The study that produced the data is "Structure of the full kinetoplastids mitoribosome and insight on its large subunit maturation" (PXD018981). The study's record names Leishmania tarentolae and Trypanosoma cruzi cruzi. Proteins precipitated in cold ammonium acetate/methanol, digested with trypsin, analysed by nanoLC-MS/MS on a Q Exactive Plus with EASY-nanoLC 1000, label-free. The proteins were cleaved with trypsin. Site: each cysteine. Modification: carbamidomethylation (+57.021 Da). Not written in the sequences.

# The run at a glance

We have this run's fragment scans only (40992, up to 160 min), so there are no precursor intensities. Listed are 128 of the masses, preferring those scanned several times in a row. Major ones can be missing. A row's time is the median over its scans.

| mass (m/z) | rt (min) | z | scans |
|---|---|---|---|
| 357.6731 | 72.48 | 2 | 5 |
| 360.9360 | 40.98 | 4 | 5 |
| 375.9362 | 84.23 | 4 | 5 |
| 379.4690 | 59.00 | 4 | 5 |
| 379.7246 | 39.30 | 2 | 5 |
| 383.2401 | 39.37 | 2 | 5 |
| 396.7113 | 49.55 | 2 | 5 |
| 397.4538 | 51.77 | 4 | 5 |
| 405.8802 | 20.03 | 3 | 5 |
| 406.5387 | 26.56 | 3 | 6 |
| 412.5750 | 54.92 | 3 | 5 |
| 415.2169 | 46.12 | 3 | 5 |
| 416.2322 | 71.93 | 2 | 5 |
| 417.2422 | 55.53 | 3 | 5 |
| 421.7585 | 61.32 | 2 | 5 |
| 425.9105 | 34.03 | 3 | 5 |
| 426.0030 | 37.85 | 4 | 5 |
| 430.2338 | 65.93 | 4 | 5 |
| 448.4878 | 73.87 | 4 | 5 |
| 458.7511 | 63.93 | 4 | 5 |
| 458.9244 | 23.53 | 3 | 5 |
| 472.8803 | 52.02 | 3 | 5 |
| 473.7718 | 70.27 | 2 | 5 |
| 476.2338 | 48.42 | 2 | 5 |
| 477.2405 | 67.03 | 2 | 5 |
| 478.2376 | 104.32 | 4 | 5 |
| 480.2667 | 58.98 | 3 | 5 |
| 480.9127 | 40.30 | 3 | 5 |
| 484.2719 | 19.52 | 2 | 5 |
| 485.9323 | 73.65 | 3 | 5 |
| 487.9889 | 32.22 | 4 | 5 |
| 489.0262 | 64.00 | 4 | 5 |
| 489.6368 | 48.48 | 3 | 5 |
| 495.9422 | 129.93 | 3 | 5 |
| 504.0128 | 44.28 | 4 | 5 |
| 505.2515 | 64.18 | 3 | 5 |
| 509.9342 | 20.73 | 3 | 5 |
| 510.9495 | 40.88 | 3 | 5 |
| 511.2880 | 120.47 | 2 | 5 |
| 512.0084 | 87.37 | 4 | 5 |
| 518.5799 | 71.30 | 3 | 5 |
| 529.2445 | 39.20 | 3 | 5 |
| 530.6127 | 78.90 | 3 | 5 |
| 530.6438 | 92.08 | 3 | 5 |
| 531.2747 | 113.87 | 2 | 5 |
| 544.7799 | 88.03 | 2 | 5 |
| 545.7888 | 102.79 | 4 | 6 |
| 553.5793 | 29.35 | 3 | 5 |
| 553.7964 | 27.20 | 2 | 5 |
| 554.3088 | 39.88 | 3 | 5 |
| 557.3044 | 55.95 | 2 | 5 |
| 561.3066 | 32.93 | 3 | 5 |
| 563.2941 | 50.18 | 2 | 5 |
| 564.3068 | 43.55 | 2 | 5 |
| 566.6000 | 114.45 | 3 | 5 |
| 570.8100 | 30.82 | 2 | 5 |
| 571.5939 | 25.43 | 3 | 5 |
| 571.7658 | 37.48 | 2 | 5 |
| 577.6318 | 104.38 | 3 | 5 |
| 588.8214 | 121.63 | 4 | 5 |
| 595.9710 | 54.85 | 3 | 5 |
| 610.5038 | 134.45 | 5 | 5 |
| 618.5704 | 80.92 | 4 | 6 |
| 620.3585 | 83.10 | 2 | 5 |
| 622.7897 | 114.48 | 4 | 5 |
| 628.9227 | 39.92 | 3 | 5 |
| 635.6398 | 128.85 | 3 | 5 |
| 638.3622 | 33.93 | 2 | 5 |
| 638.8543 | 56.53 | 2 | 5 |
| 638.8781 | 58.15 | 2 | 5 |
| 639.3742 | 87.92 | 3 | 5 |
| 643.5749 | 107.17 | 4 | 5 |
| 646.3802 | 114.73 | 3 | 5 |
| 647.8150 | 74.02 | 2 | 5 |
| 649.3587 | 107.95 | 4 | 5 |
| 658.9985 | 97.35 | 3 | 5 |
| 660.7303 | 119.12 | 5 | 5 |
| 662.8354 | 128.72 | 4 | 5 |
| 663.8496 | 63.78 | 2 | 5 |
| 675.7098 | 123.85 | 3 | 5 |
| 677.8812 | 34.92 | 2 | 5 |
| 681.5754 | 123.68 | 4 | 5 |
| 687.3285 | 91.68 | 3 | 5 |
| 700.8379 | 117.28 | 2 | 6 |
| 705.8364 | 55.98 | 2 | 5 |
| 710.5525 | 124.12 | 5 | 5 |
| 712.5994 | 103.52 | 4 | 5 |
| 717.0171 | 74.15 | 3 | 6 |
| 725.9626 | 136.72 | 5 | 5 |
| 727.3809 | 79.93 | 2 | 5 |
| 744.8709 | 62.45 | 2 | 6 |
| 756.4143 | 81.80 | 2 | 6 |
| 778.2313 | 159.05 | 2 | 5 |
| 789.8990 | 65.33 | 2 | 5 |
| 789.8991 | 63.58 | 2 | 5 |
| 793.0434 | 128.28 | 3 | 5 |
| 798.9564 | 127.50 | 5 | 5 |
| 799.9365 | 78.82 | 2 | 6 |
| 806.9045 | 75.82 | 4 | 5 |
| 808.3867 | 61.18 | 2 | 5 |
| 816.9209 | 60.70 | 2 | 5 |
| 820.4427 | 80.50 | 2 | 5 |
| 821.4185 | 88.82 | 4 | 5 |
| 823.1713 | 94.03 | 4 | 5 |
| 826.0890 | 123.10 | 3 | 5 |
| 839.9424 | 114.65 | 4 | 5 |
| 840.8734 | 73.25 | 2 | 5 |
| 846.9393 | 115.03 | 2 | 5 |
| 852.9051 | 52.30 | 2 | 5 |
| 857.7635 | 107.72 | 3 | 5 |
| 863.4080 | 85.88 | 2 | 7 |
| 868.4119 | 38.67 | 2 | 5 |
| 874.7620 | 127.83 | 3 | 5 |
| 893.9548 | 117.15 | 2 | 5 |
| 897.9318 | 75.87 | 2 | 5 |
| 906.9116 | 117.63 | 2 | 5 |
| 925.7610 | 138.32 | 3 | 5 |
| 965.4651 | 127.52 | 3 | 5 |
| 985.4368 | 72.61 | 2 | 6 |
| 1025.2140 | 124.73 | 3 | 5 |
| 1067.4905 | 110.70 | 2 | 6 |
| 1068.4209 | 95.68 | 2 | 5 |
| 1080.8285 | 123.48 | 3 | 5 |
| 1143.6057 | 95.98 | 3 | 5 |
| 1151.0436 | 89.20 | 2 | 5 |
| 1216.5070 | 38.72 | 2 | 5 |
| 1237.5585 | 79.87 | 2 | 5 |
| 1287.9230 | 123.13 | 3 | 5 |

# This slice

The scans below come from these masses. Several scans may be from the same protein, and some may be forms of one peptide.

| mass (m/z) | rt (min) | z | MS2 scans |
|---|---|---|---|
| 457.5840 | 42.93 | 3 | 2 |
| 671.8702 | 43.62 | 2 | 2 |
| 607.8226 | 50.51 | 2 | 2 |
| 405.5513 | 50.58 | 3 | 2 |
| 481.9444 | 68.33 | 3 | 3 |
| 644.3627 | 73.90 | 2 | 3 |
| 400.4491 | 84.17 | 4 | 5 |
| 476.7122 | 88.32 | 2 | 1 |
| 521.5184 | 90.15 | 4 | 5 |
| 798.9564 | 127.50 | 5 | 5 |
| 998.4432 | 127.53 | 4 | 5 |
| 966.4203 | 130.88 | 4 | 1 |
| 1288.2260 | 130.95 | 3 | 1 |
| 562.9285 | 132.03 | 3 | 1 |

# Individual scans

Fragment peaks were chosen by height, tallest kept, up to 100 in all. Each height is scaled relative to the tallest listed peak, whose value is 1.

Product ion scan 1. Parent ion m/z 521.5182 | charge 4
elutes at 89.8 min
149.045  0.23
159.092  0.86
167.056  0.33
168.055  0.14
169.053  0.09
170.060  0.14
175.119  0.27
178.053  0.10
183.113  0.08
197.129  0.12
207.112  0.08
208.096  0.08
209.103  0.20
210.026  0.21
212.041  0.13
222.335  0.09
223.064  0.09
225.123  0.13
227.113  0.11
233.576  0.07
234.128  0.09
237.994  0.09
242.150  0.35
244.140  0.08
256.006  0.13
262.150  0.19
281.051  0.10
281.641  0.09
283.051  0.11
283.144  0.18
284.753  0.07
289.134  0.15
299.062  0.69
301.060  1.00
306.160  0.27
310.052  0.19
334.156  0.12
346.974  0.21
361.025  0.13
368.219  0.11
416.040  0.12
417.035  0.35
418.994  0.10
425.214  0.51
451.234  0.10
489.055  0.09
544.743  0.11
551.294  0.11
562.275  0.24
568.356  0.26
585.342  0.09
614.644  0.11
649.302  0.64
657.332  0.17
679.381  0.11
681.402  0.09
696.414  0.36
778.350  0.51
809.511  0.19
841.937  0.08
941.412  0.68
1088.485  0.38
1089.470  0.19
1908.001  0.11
Interpretation: IQSRPVKWFYESHYSR
Chance of being right: 99%
Competing matches: -
Assigned peaks: immonium W at 159.092 | y1 at 175.119 | internal PV at 197.129 | b2-NH3 at 225.123 | b2 at 242.150 | y2-H2O at 244.140 | y2 at 262.150 | y4++ at 281.641 | internal WF-CO at 306.160 | internal WF at 334.156 | y3 at 425.214 | y8++ at 544.743 | y4 at 562.275 | y14+++ at 614.644 | y5 at 649.302 | y15+++ at 657.332 | b6 at 681.402 | y6 at 778.350 | b7 at 809.511 | y7 at 941.412 | y8 at 1088.485

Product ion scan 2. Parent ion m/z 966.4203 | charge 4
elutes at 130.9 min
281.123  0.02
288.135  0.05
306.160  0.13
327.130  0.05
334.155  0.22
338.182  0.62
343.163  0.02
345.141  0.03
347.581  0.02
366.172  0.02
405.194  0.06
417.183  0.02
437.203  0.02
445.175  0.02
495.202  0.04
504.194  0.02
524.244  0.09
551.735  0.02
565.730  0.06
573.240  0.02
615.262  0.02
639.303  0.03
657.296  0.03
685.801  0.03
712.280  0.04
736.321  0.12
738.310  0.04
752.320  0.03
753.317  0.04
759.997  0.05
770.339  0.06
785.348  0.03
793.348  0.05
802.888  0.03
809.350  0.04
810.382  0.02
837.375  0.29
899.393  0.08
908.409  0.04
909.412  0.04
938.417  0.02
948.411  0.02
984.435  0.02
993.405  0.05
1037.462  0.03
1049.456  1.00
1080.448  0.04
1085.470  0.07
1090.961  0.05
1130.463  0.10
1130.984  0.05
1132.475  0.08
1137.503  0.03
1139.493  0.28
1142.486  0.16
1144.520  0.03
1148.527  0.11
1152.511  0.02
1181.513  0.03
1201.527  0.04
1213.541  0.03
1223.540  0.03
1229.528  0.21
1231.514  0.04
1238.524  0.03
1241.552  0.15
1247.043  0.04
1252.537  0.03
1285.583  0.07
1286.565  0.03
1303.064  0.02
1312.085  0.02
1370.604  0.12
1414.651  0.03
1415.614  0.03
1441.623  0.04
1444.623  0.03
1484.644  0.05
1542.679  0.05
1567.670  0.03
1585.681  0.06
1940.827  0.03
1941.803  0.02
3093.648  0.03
Interpretation: FWAPHMEWGVENTPSMEQYQEHVPDTPDADYR
Chance of being right: 99%
Competing matches: -
Assigned peaks: a2 at 306.160 | internal ENT-H2O at 327.130 | b2 at 334.155 | y2 at 338.182 | internal VEN at 343.163 | internal ENT at 345.141 | b3 at 405.194 | internal TPSM at 417.183 | internal PSME at 445.175 | internal PHME at 495.202 | internal MEWG at 504.194 | y4 at 524.244 | b5 at 639.303 | b11++ at 685.801 | y6 at 736.321 | y19+++ at 759.997 | b6 at 770.339 | b13++ at 793.348 | y7 at 837.375 | b7 at 899.393 | y15-H2O++ at 908.409 | y9 at 1049.456 | b8 at 1085.470 | y18++ at 1090.961 | y19-NH3++ at 1130.984 | b29+++ at 1137.503 | y19++ at 1139.493 | b9 at 1142.486 | y10 at 1148.527 | y20-NH3++ at 1181.513 | b10-H2O at 1223.540 | y21-NH3++ at 1238.524 | b10 at 1241.552 | y21++ at 1247.043 | y11 at 1285.583 | y22-NH3++ at 1303.064 | b11 at 1370.604 | b12 at 1484.644 | y13 at 1542.679 | b13-H2O at 1567.670 | b13 at 1585.681

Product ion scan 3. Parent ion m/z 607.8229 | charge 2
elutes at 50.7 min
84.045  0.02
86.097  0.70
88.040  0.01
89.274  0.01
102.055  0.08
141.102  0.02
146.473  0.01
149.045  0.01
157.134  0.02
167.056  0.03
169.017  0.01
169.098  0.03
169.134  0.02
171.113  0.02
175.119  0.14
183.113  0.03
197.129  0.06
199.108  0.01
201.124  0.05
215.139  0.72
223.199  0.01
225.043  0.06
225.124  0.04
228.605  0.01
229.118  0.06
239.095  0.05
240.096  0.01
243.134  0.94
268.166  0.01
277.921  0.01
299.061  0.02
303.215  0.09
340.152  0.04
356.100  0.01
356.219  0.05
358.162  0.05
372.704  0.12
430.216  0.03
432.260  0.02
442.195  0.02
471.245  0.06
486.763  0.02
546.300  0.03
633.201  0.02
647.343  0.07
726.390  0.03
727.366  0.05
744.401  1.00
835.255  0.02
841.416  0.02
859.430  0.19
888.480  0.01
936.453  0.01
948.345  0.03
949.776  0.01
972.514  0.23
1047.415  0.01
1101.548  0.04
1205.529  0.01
Interpretation: LELDPTNEKR
Chance of being right: 99%
Competing matches: -
Assigned peaks: immonium E-H2O at 84.045 | immonium L/I at 86.097 | immonium D at 88.040 | immonium E at 102.055 | internal PT-CO at 171.113 | y1 at 175.119 | internal PT at 199.108 | internal LD-CO at 201.124 | a2 at 215.139 | b2-H2O at 225.124 | internal LD at 229.118 | b2 at 243.134 | y2 at 303.215 | internal ELD-H2O at 340.152 | b3 at 356.219 | internal ELD at 358.162 | y6++ at 372.704 | y7++ at 430.216 | y3 at 432.260 | internal PTNE at 442.195 | b4 at 471.245 | y8++ at 486.763 | y4 at 546.300 | y5 at 647.343 | y6-H2O at 726.390 | y6-NH3 at 727.366 | y6 at 744.401 | y7-H2O at 841.416 | y7 at 859.430 | y8 at 972.514 | y9 at 1101.548

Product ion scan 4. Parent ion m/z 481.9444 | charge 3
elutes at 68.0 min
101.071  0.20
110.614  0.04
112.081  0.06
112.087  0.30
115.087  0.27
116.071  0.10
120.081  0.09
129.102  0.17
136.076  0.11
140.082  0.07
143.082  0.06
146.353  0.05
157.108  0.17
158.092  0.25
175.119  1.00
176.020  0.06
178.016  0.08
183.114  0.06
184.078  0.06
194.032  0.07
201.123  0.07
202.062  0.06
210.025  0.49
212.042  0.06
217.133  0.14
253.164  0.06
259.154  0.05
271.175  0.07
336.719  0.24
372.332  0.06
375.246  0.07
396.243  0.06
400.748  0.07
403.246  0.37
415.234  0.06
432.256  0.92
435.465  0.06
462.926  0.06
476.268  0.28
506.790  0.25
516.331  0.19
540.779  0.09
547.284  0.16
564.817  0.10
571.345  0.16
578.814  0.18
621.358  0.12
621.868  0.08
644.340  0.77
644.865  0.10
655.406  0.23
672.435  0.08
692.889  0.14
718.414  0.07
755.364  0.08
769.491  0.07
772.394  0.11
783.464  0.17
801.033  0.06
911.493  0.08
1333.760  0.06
Interpretation: RFVIRQPDGSLR
Chance of being right: 99%
Competing matches: -
Assigned peaks: immonium Q at 101.071 | immonium R-NH3 at 112.087 | immonium F at 120.081 | y1-H2O at 157.108 | y1-NH3 at 158.092 | y1 at 175.119 | internal SL-H2O at 183.114 | internal SL at 201.123 | y2-NH3 at 271.175 | b5++ at 336.719 | a3 at 375.246 | b6++ at 400.748 | b3 at 403.246 | y4-NH3 at 415.234 | y4 at 432.256 | precursor-NH3+++ at 476.268 | b8++ at 506.790 | b4 at 516.331 | y5 at 547.284 | b10++ at 578.814 | y6 at 644.340 | b5-NH3 at 655.406 | b5 at 672.435 | y7-NH3 at 755.364 | y7 at 772.394 | b6-NH3 at 783.464

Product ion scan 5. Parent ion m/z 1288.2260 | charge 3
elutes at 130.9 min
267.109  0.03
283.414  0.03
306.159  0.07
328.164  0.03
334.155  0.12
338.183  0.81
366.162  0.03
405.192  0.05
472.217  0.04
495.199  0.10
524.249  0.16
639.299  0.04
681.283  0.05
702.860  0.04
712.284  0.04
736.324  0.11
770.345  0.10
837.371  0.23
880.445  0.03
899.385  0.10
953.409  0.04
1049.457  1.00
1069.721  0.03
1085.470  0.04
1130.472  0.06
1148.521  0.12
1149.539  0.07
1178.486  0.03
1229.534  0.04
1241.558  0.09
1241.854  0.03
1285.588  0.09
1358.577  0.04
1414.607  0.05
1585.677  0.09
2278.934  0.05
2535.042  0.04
Same neutral mass as scan 2, in a different charge state and at about the same time. Recurring here: that scan's b13, y2, y4, y6, y7, y9, y10 and y11.
Interpretation: FWAPHMEWGVENTPSMEQYQEHVPDTPDADYR
Chance of being right: 99%
Competing matches: -
Assigned peaks: internal EH at 267.109 | a2 at 306.159 | b2 at 334.155 | y2 at 338.183 | internal PHM at 366.162 | b3 at 405.192 | internal EWGV at 472.217 | internal PHME at 495.199 | y4 at 524.249 | b5 at 639.299 | internal PHMEW at 681.283 | y6 at 736.324 | b6 at 770.345 | y7 at 837.371 | b7 at 899.385 | y9 at 1049.457 | b8 at 1085.470 | y19-H2O++ at 1130.472 | y10 at 1148.521 | b10 at 1241.558 | y11 at 1285.588 | y12 at 1414.607 | b13 at 1585.677

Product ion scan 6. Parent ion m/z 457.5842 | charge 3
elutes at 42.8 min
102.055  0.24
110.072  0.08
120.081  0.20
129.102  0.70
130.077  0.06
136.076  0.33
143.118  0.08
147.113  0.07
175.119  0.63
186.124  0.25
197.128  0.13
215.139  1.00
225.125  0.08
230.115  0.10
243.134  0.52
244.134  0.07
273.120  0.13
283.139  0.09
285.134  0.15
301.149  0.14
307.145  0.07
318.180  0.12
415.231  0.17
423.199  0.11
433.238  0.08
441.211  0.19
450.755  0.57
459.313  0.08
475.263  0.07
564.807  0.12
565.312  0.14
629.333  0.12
Against scan 3, the neutral mass is about 156.10 Da heavier. Shared peaks include scan 3's b2 and y1. Moved by the same mass, divided by the ion's charge: that scan's y2 to 459.313 (y3 here), y6++ to 450.755 (y7++ here), y8++ to 564.807 (y9++ here).
Interpretation: LELDPTNEKRR
Chance of being right: 80%
Competing matches: -
Assigned peaks: immonium E at 102.055 | y1 at 175.119 | a2 at 215.139 | b2-H2O at 225.125 | b2 at 243.134 | y7++ at 450.755 | y3 at 459.313 | y9++ at 564.807 | y9++ 13C at 565.312 | y10++ at 629.333

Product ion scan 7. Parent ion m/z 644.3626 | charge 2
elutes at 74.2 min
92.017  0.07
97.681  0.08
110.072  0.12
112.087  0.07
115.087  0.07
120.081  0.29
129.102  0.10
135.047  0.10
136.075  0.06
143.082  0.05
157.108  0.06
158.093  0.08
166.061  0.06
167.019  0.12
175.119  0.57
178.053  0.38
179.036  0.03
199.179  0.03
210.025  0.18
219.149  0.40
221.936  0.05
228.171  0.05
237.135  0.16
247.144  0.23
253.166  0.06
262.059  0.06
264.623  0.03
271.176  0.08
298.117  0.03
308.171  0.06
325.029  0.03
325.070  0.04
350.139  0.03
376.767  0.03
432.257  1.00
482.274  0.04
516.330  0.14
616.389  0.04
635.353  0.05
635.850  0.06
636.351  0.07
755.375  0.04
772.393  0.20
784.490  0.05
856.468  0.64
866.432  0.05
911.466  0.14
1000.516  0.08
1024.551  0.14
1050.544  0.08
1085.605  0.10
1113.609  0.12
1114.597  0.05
Against scan 4, this peptide measures about 156.10 Da lighter. Shared peaks include scan 4's y1, y4 and y7. Shifted by that mass: that scan's b3 to 247.144 (b2 here), b5 to 516.330 (b4 here).
Interpretation: FVIRQPDGSLR
Chance of being right: 99%
Competing matches: -
Assigned peaks: immonium R-NH3 at 112.087 | immonium F at 120.081 | y1-H2O at 157.108 | y1-NH3 at 158.093 | y1 at 175.119 | a2 at 219.149 | b2 at 247.144 | y2-NH3 at 271.176 | y4 at 432.257 | b4 at 516.330 | precursor-H2O++ at 635.353 | precursor-NH3++ at 635.850 | precursor-NH3++ 13C at 636.351 | y7-NH3 at 755.375 | y7 at 772.393 | b7 at 856.468 | y8-NH3 at 911.466 | b9 at 1000.516 | y9-NH3 at 1024.551 | a10 at 1085.605 | b10 at 1113.609

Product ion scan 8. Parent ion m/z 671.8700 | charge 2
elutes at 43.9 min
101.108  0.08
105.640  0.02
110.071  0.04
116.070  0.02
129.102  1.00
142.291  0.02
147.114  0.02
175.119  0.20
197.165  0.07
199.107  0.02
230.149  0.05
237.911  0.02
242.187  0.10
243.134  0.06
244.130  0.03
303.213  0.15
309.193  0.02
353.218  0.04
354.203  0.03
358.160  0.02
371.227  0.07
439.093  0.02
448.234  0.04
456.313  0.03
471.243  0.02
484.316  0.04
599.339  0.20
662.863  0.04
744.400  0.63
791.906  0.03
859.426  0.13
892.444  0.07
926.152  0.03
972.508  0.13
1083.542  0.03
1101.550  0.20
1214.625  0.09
Against scan 3, this peptide measures about 128.09 Da heavier. The peaks in common include that scan's y1, y2, y6, y7, y8 and y9. Shifted by that mass: scan 3's b2 to 371.227 (b3 here), b3 to 484.316 (b4 here), b4 to 599.339 (b5 here).
Interpretation: KLELDPTNEKR
Chance of being right: 99%
Competing matches: -
Assigned peaks: a1 at 101.108 | y1 at 175.119 | internal PT at 199.107 | b2 at 242.187 | internal LE at 243.134 | y2 at 303.213 | b3-H2O at 353.218 | b3-NH3 at 354.203 | internal ELD at 358.160 | b3 at 371.227 | internal LELD at 471.243 | b4 at 484.316 | b5 at 599.339 | precursor-H2O++ at 662.863 | y6 at 744.400 | y7 at 859.426 | y8 at 972.508 | y9-H2O at 1083.542 | y9 at 1101.550 | y10 at 1214.625

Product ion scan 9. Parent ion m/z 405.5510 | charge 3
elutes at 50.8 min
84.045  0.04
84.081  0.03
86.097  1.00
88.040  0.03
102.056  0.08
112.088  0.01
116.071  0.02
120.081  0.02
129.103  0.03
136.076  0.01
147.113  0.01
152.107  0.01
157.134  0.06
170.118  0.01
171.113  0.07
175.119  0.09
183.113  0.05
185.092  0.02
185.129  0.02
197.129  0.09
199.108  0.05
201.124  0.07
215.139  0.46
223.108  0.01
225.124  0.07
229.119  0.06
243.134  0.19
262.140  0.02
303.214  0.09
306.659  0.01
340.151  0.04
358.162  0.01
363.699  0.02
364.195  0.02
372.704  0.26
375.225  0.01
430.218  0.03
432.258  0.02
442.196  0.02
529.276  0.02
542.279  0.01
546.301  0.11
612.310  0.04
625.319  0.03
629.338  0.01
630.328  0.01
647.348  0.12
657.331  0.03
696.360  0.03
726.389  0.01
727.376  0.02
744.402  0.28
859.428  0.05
Same neutral mass as scan 3, at another charge and at about the same time. Recurring here: that scan's y2, y3, y4, y5, y6, y6++, y7 and y7++.
Interpretation: LELDPTNEKR
Chance of being right: 99%
Competing matches: -
Assigned peaks: immonium E-H2O at 84.045 | immonium K-NH3 at 84.081 | immonium L/I at 86.097 | immonium D at 88.040 | immonium E at 102.056 | immonium R-NH3 at 112.088 | internal PT-CO at 171.113 | y1 at 175.119 | internal PT at 199.108 | internal LD-CO at 201.124 | a2 at 215.139 | b2-H2O at 225.124 | internal LD at 229.119 | b2 at 243.134 | y2 at 303.214 | internal ELD-H2O at 340.151 | internal ELD at 358.162 | y6-H2O++ at 363.699 | y6-NH3++ at 364.195 | y6++ at 372.704 | y7++ at 430.218 | y3 at 432.258 | internal PTNE at 442.196 | y4-NH3 at 529.276 | y9-H2O++ at 542.279 | y4 at 546.301 | y5-H2O at 629.338 | y5 at 647.348 | y6-H2O at 726.389 | y6-NH3 at 727.376 | y6 at 744.402 | y7 at 859.428

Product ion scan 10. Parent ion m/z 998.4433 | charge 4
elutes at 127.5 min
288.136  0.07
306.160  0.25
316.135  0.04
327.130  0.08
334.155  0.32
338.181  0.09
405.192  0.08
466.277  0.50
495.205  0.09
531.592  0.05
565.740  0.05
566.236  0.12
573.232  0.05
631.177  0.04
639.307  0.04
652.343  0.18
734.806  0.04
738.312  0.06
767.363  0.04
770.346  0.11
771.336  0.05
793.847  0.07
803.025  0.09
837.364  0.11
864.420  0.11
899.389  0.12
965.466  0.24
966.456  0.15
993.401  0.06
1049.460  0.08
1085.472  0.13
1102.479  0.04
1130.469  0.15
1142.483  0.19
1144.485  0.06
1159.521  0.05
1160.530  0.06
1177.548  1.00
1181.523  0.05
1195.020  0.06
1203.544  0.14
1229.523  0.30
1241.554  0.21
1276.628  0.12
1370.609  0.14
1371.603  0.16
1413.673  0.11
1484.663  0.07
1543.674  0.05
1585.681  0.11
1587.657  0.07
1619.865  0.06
Against scan 5, the neutral mass is about 128.09 Da heavier. The peaks in common include scan 5's b2, b3, b5, b6, b7, b8, b10 and b13. Shifted by that mass: that scan's y2 to 466.277 (y3 here), y4 to 652.343 (y5 here), y6 to 864.420 (y7 here), y7 to 965.466 (y8 here), y9 to 1177.548 (y10 here).
Interpretation: FWAPHMEWGVENTPSMEQYQEHVPDTPDADYRK
Chance of being right: 99%
Competing matches: -
Assigned peaks: a2 at 306.160 | internal PSM at 316.135 | b2 at 334.155 | b3 at 405.192 | y3 at 466.277 | internal PHME at 495.205 | internal PSMEQ at 573.232 | b5 at 639.307 | y5 at 652.343 | y6 at 767.363 | b6 at 770.346 | y7 at 864.420 | b7 at 899.389 | y8 at 965.466 | b8 at 1085.472 | y18-H2O++ at 1102.479 | b9 at 1142.483 | y10-H2O at 1159.521 | y10-NH3 at 1160.530 | y10 at 1177.548 | y20-NH3++ at 1195.020 | y20++ at 1203.544 | b10 at 1241.554 | y11 at 1276.628 | b11 at 1370.609 | b11 13C at 1371.603 | y12 at 1413.673 | b12 at 1484.663 | b13 at 1585.681

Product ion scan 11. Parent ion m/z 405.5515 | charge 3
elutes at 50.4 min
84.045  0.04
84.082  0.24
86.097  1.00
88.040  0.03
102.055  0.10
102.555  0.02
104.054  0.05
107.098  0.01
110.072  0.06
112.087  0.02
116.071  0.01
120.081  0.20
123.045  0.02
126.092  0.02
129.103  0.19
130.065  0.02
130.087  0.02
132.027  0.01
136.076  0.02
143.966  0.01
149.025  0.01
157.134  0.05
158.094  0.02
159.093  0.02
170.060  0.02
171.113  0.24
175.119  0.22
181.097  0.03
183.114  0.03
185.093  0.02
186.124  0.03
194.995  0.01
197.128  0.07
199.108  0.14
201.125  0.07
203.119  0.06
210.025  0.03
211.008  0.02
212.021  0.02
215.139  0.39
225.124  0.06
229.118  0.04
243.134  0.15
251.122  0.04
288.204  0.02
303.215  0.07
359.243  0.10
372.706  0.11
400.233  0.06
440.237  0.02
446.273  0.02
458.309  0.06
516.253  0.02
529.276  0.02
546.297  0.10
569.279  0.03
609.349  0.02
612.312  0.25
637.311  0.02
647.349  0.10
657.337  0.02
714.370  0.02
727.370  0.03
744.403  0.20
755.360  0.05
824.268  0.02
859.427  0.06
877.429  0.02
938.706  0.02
The same neutral mass as scan 3, at another charge and at about the same time. Recurring here: scan 3's b2, y1, y2, y4, y5, y6, y6++ and y7.
Interpretation: LELDPTNEKR
Chance of being right: 99%
Competing matches: -
Assigned peaks: immonium E-H2O at 84.045 | immonium K-NH3 at 84.082 | immonium L/I at 86.097 | immonium D at 88.040 | immonium E at 102.055 | immonium R-NH3 at 112.087 | y1-NH3 at 158.094 | internal PT-CO at 171.113 | y1 at 175.119 | internal PT-H2O at 181.097 | internal PT at 199.108 | internal LD-CO at 201.125 | a2 at 215.139 | b2-H2O at 225.124 | internal LD at 229.118 | b2 at 243.134 | y2 at 303.215 | y6++ at 372.706 | y4-NH3 at 529.276 | y4 at 546.297 | y5 at 647.349 | y6-NH3 at 727.370 | y6 at 744.403 | y7 at 859.427

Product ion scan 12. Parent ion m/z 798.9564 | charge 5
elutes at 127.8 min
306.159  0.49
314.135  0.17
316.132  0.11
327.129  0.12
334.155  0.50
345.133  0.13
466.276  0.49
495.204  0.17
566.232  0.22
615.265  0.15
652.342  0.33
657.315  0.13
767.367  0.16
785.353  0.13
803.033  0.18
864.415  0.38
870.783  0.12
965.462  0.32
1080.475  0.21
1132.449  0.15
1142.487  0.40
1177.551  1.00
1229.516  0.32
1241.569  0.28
The same neutral mass as scan 10, at another charge and at about the same time. Recurring here: that scan's b9, b10, y3, y5, y6, y7, y8 and y10.
Interpretation: FWAPHMEWGVENTPSMEQYQEHVPDTPDADYRK
Chance of being right: 90%
Competing matches: -
Assigned peaks: a2 at 306.159 | internal PDT at 314.135 | internal PSM at 316.132 | b2 at 334.155 | y3 at 466.276 | internal PHME at 495.204 | y5 at 652.342 | y6 at 767.367 | y7 at 864.415 | y8 at 965.462 | y9 at 1080.475 | b9 at 1142.487 | y10 at 1177.551 | b10 at 1241.569

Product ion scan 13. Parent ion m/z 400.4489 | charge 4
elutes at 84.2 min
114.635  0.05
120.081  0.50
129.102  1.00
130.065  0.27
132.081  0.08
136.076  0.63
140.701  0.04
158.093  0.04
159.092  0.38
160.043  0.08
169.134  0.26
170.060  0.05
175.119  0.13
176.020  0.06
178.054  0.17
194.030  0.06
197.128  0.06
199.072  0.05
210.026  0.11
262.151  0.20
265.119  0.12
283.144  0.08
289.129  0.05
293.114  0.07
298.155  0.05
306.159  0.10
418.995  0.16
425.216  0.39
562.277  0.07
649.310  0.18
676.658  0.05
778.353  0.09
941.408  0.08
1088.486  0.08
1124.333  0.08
Relative to scan 1, the neutral mass is about 484.28 Da lighter. The peaks in common include scan 1's y1, y2, y3, y4, y5, y6, y7 and y8. Moved by the same mass: scan 1's b6 to 197.128 (b2 here).
Interpretation: PVKWFYESHYSR
Chance of being right: 99%
Competing matches: -
Assigned peaks: immonium F at 120.081 | immonium Y at 136.076 | y1-NH3 at 158.093 | immonium W at 159.092 | a2 at 169.134 | y1 at 175.119 | b2 at 197.128 | y2 at 262.151 | internal YE-CO at 265.119 | internal YE at 293.114 | y3 at 425.216 | y4 at 562.277 | y5 at 649.310 | y6 at 778.353 | y7 at 941.408 | y8 at 1088.486

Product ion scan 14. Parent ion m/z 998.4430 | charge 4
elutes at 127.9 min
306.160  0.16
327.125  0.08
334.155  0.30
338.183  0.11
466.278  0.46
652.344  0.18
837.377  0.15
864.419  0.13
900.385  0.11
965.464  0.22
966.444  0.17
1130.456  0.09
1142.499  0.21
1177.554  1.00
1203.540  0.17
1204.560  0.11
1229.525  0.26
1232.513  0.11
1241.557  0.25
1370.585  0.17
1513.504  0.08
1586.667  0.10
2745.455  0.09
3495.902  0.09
The same precursor as scan 10 and at about the same time. Shared peaks include scan 10's b10, b11, y3, y5, y7, y8, y10 and y20++.
Interpretation: FWAPHMEWGVENTPSMEQYQEHVPDTPDADYRK
Chance of being right: 90%
Competing matches: -
Assigned peaks: a2 at 306.160 | b2 at 334.155 | y3 at 466.278 | y5 at 652.344 | y7 at 864.419 | y8 at 965.464 | b9 at 1142.499 | y10 at 1177.554 | y20++ at 1203.540 | b10 at 1241.557 | b11 at 1370.585

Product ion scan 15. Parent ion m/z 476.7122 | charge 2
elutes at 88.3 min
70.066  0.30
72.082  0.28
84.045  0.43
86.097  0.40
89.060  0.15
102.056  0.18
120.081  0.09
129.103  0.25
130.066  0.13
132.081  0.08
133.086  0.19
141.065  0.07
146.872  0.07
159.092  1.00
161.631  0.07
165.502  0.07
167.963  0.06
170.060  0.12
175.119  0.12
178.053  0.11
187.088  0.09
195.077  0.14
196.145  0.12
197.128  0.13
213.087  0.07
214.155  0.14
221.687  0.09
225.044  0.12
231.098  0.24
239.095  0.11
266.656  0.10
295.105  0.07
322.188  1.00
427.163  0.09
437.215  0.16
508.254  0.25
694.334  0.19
Interpretation: EEWADFR
Chance of being right: 95%
Competing matches: -
Assigned peaks: immonium E-H2O at 84.045 | a1 at 102.056 | immonium F at 120.081 | immonium W at 159.092 | y1 at 175.119 | a2 at 231.098 | y2 at 322.188 | b3-H2O at 427.163 | y3 at 437.215 | y4 at 508.254 | y5 at 694.334

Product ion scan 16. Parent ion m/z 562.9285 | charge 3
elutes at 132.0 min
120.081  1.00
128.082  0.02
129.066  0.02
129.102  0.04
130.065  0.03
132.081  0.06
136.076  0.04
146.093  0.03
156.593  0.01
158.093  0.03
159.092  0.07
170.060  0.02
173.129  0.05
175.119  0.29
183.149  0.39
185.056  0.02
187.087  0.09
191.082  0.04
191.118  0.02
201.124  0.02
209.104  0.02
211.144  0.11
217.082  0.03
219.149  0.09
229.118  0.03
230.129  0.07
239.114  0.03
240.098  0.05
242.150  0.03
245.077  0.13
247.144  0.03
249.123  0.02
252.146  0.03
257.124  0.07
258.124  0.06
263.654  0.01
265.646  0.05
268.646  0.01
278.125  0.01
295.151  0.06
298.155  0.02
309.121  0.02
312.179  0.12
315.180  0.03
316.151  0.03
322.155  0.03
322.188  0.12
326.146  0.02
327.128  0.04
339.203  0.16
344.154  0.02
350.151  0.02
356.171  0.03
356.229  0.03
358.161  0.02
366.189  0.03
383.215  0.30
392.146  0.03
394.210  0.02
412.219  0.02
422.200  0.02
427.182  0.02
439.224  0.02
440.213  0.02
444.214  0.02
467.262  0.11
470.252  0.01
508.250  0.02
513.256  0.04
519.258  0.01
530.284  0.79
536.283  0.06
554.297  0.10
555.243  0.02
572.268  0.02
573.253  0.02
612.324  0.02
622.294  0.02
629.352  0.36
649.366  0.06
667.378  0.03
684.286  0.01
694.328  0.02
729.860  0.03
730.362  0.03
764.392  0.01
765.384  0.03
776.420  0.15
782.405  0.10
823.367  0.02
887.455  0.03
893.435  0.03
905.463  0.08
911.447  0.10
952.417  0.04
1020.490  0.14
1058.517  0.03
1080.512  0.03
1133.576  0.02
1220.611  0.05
Compared with scan 15, this peptide measures about 734.35 Da heavier. Shared peaks include that scan's y1, y2, y4 and y5.
Interpretation: AWYWKEEWADFR
Chance of being right: 98%
Competing matches: -
Assigned peaks: immonium F at 120.081 | immonium Y at 136.076 | y1-NH3 at 158.093 | immonium W at 159.092 | y1 at 175.119 | a2 at 230.129 | b2 at 258.124 | y2 at 322.188 | y4 at 508.250 | y5 at 694.328 | y6 at 823.367 | y7 at 952.417 | y8 at 1080.512

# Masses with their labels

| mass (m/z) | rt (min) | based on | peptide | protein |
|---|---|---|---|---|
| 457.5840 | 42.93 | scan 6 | LELDPTNEKRR (uncertain) | Chromosome passenger complex (CPC) protein INCENP N terminal (A0A640KUY9), if the peptide is right |
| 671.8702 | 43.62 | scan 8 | KLELDPTNEKR | Chromosome passenger complex (CPC) protein INCENP N terminal (A0A640KUY9) |
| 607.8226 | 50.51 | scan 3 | LELDPTNEKR | Chromosome passenger complex (CPC) protein INCENP N terminal (A0A640KUY9) |
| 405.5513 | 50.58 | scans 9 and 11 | LELDPTNEKR | Chromosome passenger complex (CPC) protein INCENP N terminal (A0A640KUY9) |
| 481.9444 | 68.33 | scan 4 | RFVIRQPDGSLR | Chromosome passenger complex (CPC) protein INCENP N terminal (A0A640KUY9) |
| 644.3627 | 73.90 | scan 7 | FVIRQPDGSLR | Chromosome passenger complex (CPC) protein INCENP N terminal (A0A640KUY9) |
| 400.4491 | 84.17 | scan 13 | PVKWFYESHYSR | Chromosome passenger complex (CPC) protein INCENP N terminal (A0A640KUY9) |
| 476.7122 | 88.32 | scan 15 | EEWADFR | Chromosome passenger complex (CPC) protein INCENP N terminal (A0A640KUY9) |
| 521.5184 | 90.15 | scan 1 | IQSRPVKWFYESHYSR | Chromosome passenger complex (CPC) protein INCENP N terminal (A0A640KUY9) |
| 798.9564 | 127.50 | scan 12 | FWAPHMEWGVENTPSMEQYQEHVPDTPDADYRK | Chromosome passenger complex (CPC) protein INCENP N terminal (A0A640KUY9) |
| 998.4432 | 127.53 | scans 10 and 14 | FWAPHMEWGVENTPSMEQYQEHVPDTPDADYRK | Chromosome passenger complex (CPC) protein INCENP N terminal (A0A640KUY9) |
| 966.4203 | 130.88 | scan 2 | FWAPHMEWGVENTPSMEQYQEHVPDTPDADYR | Chromosome passenger complex (CPC) protein INCENP N terminal (A0A640KUY9) |
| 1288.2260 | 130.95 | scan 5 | FWAPHMEWGVENTPSMEQYQEHVPDTPDADYR | Chromosome passenger complex (CPC) protein INCENP N terminal (A0A640KUY9) |
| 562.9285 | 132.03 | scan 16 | AWYWKEEWADFR | Chromosome passenger complex (CPC) protein INCENP N terminal (A0A640KUY9) |

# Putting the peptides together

- Scans 1, 2, 3, 4, 5, 7, 8, 9, 10, 11, 12, 13, 14, 15 and 16: 10 peptides of Chromosome passenger complex (CPC) protein INCENP N terminal (LtaPh_3539500, A0A640KUY9). These scans cover residues 460-470, 472-483, 492-536 and 540-555 of its 604 residues. Scan 6 may belong here too.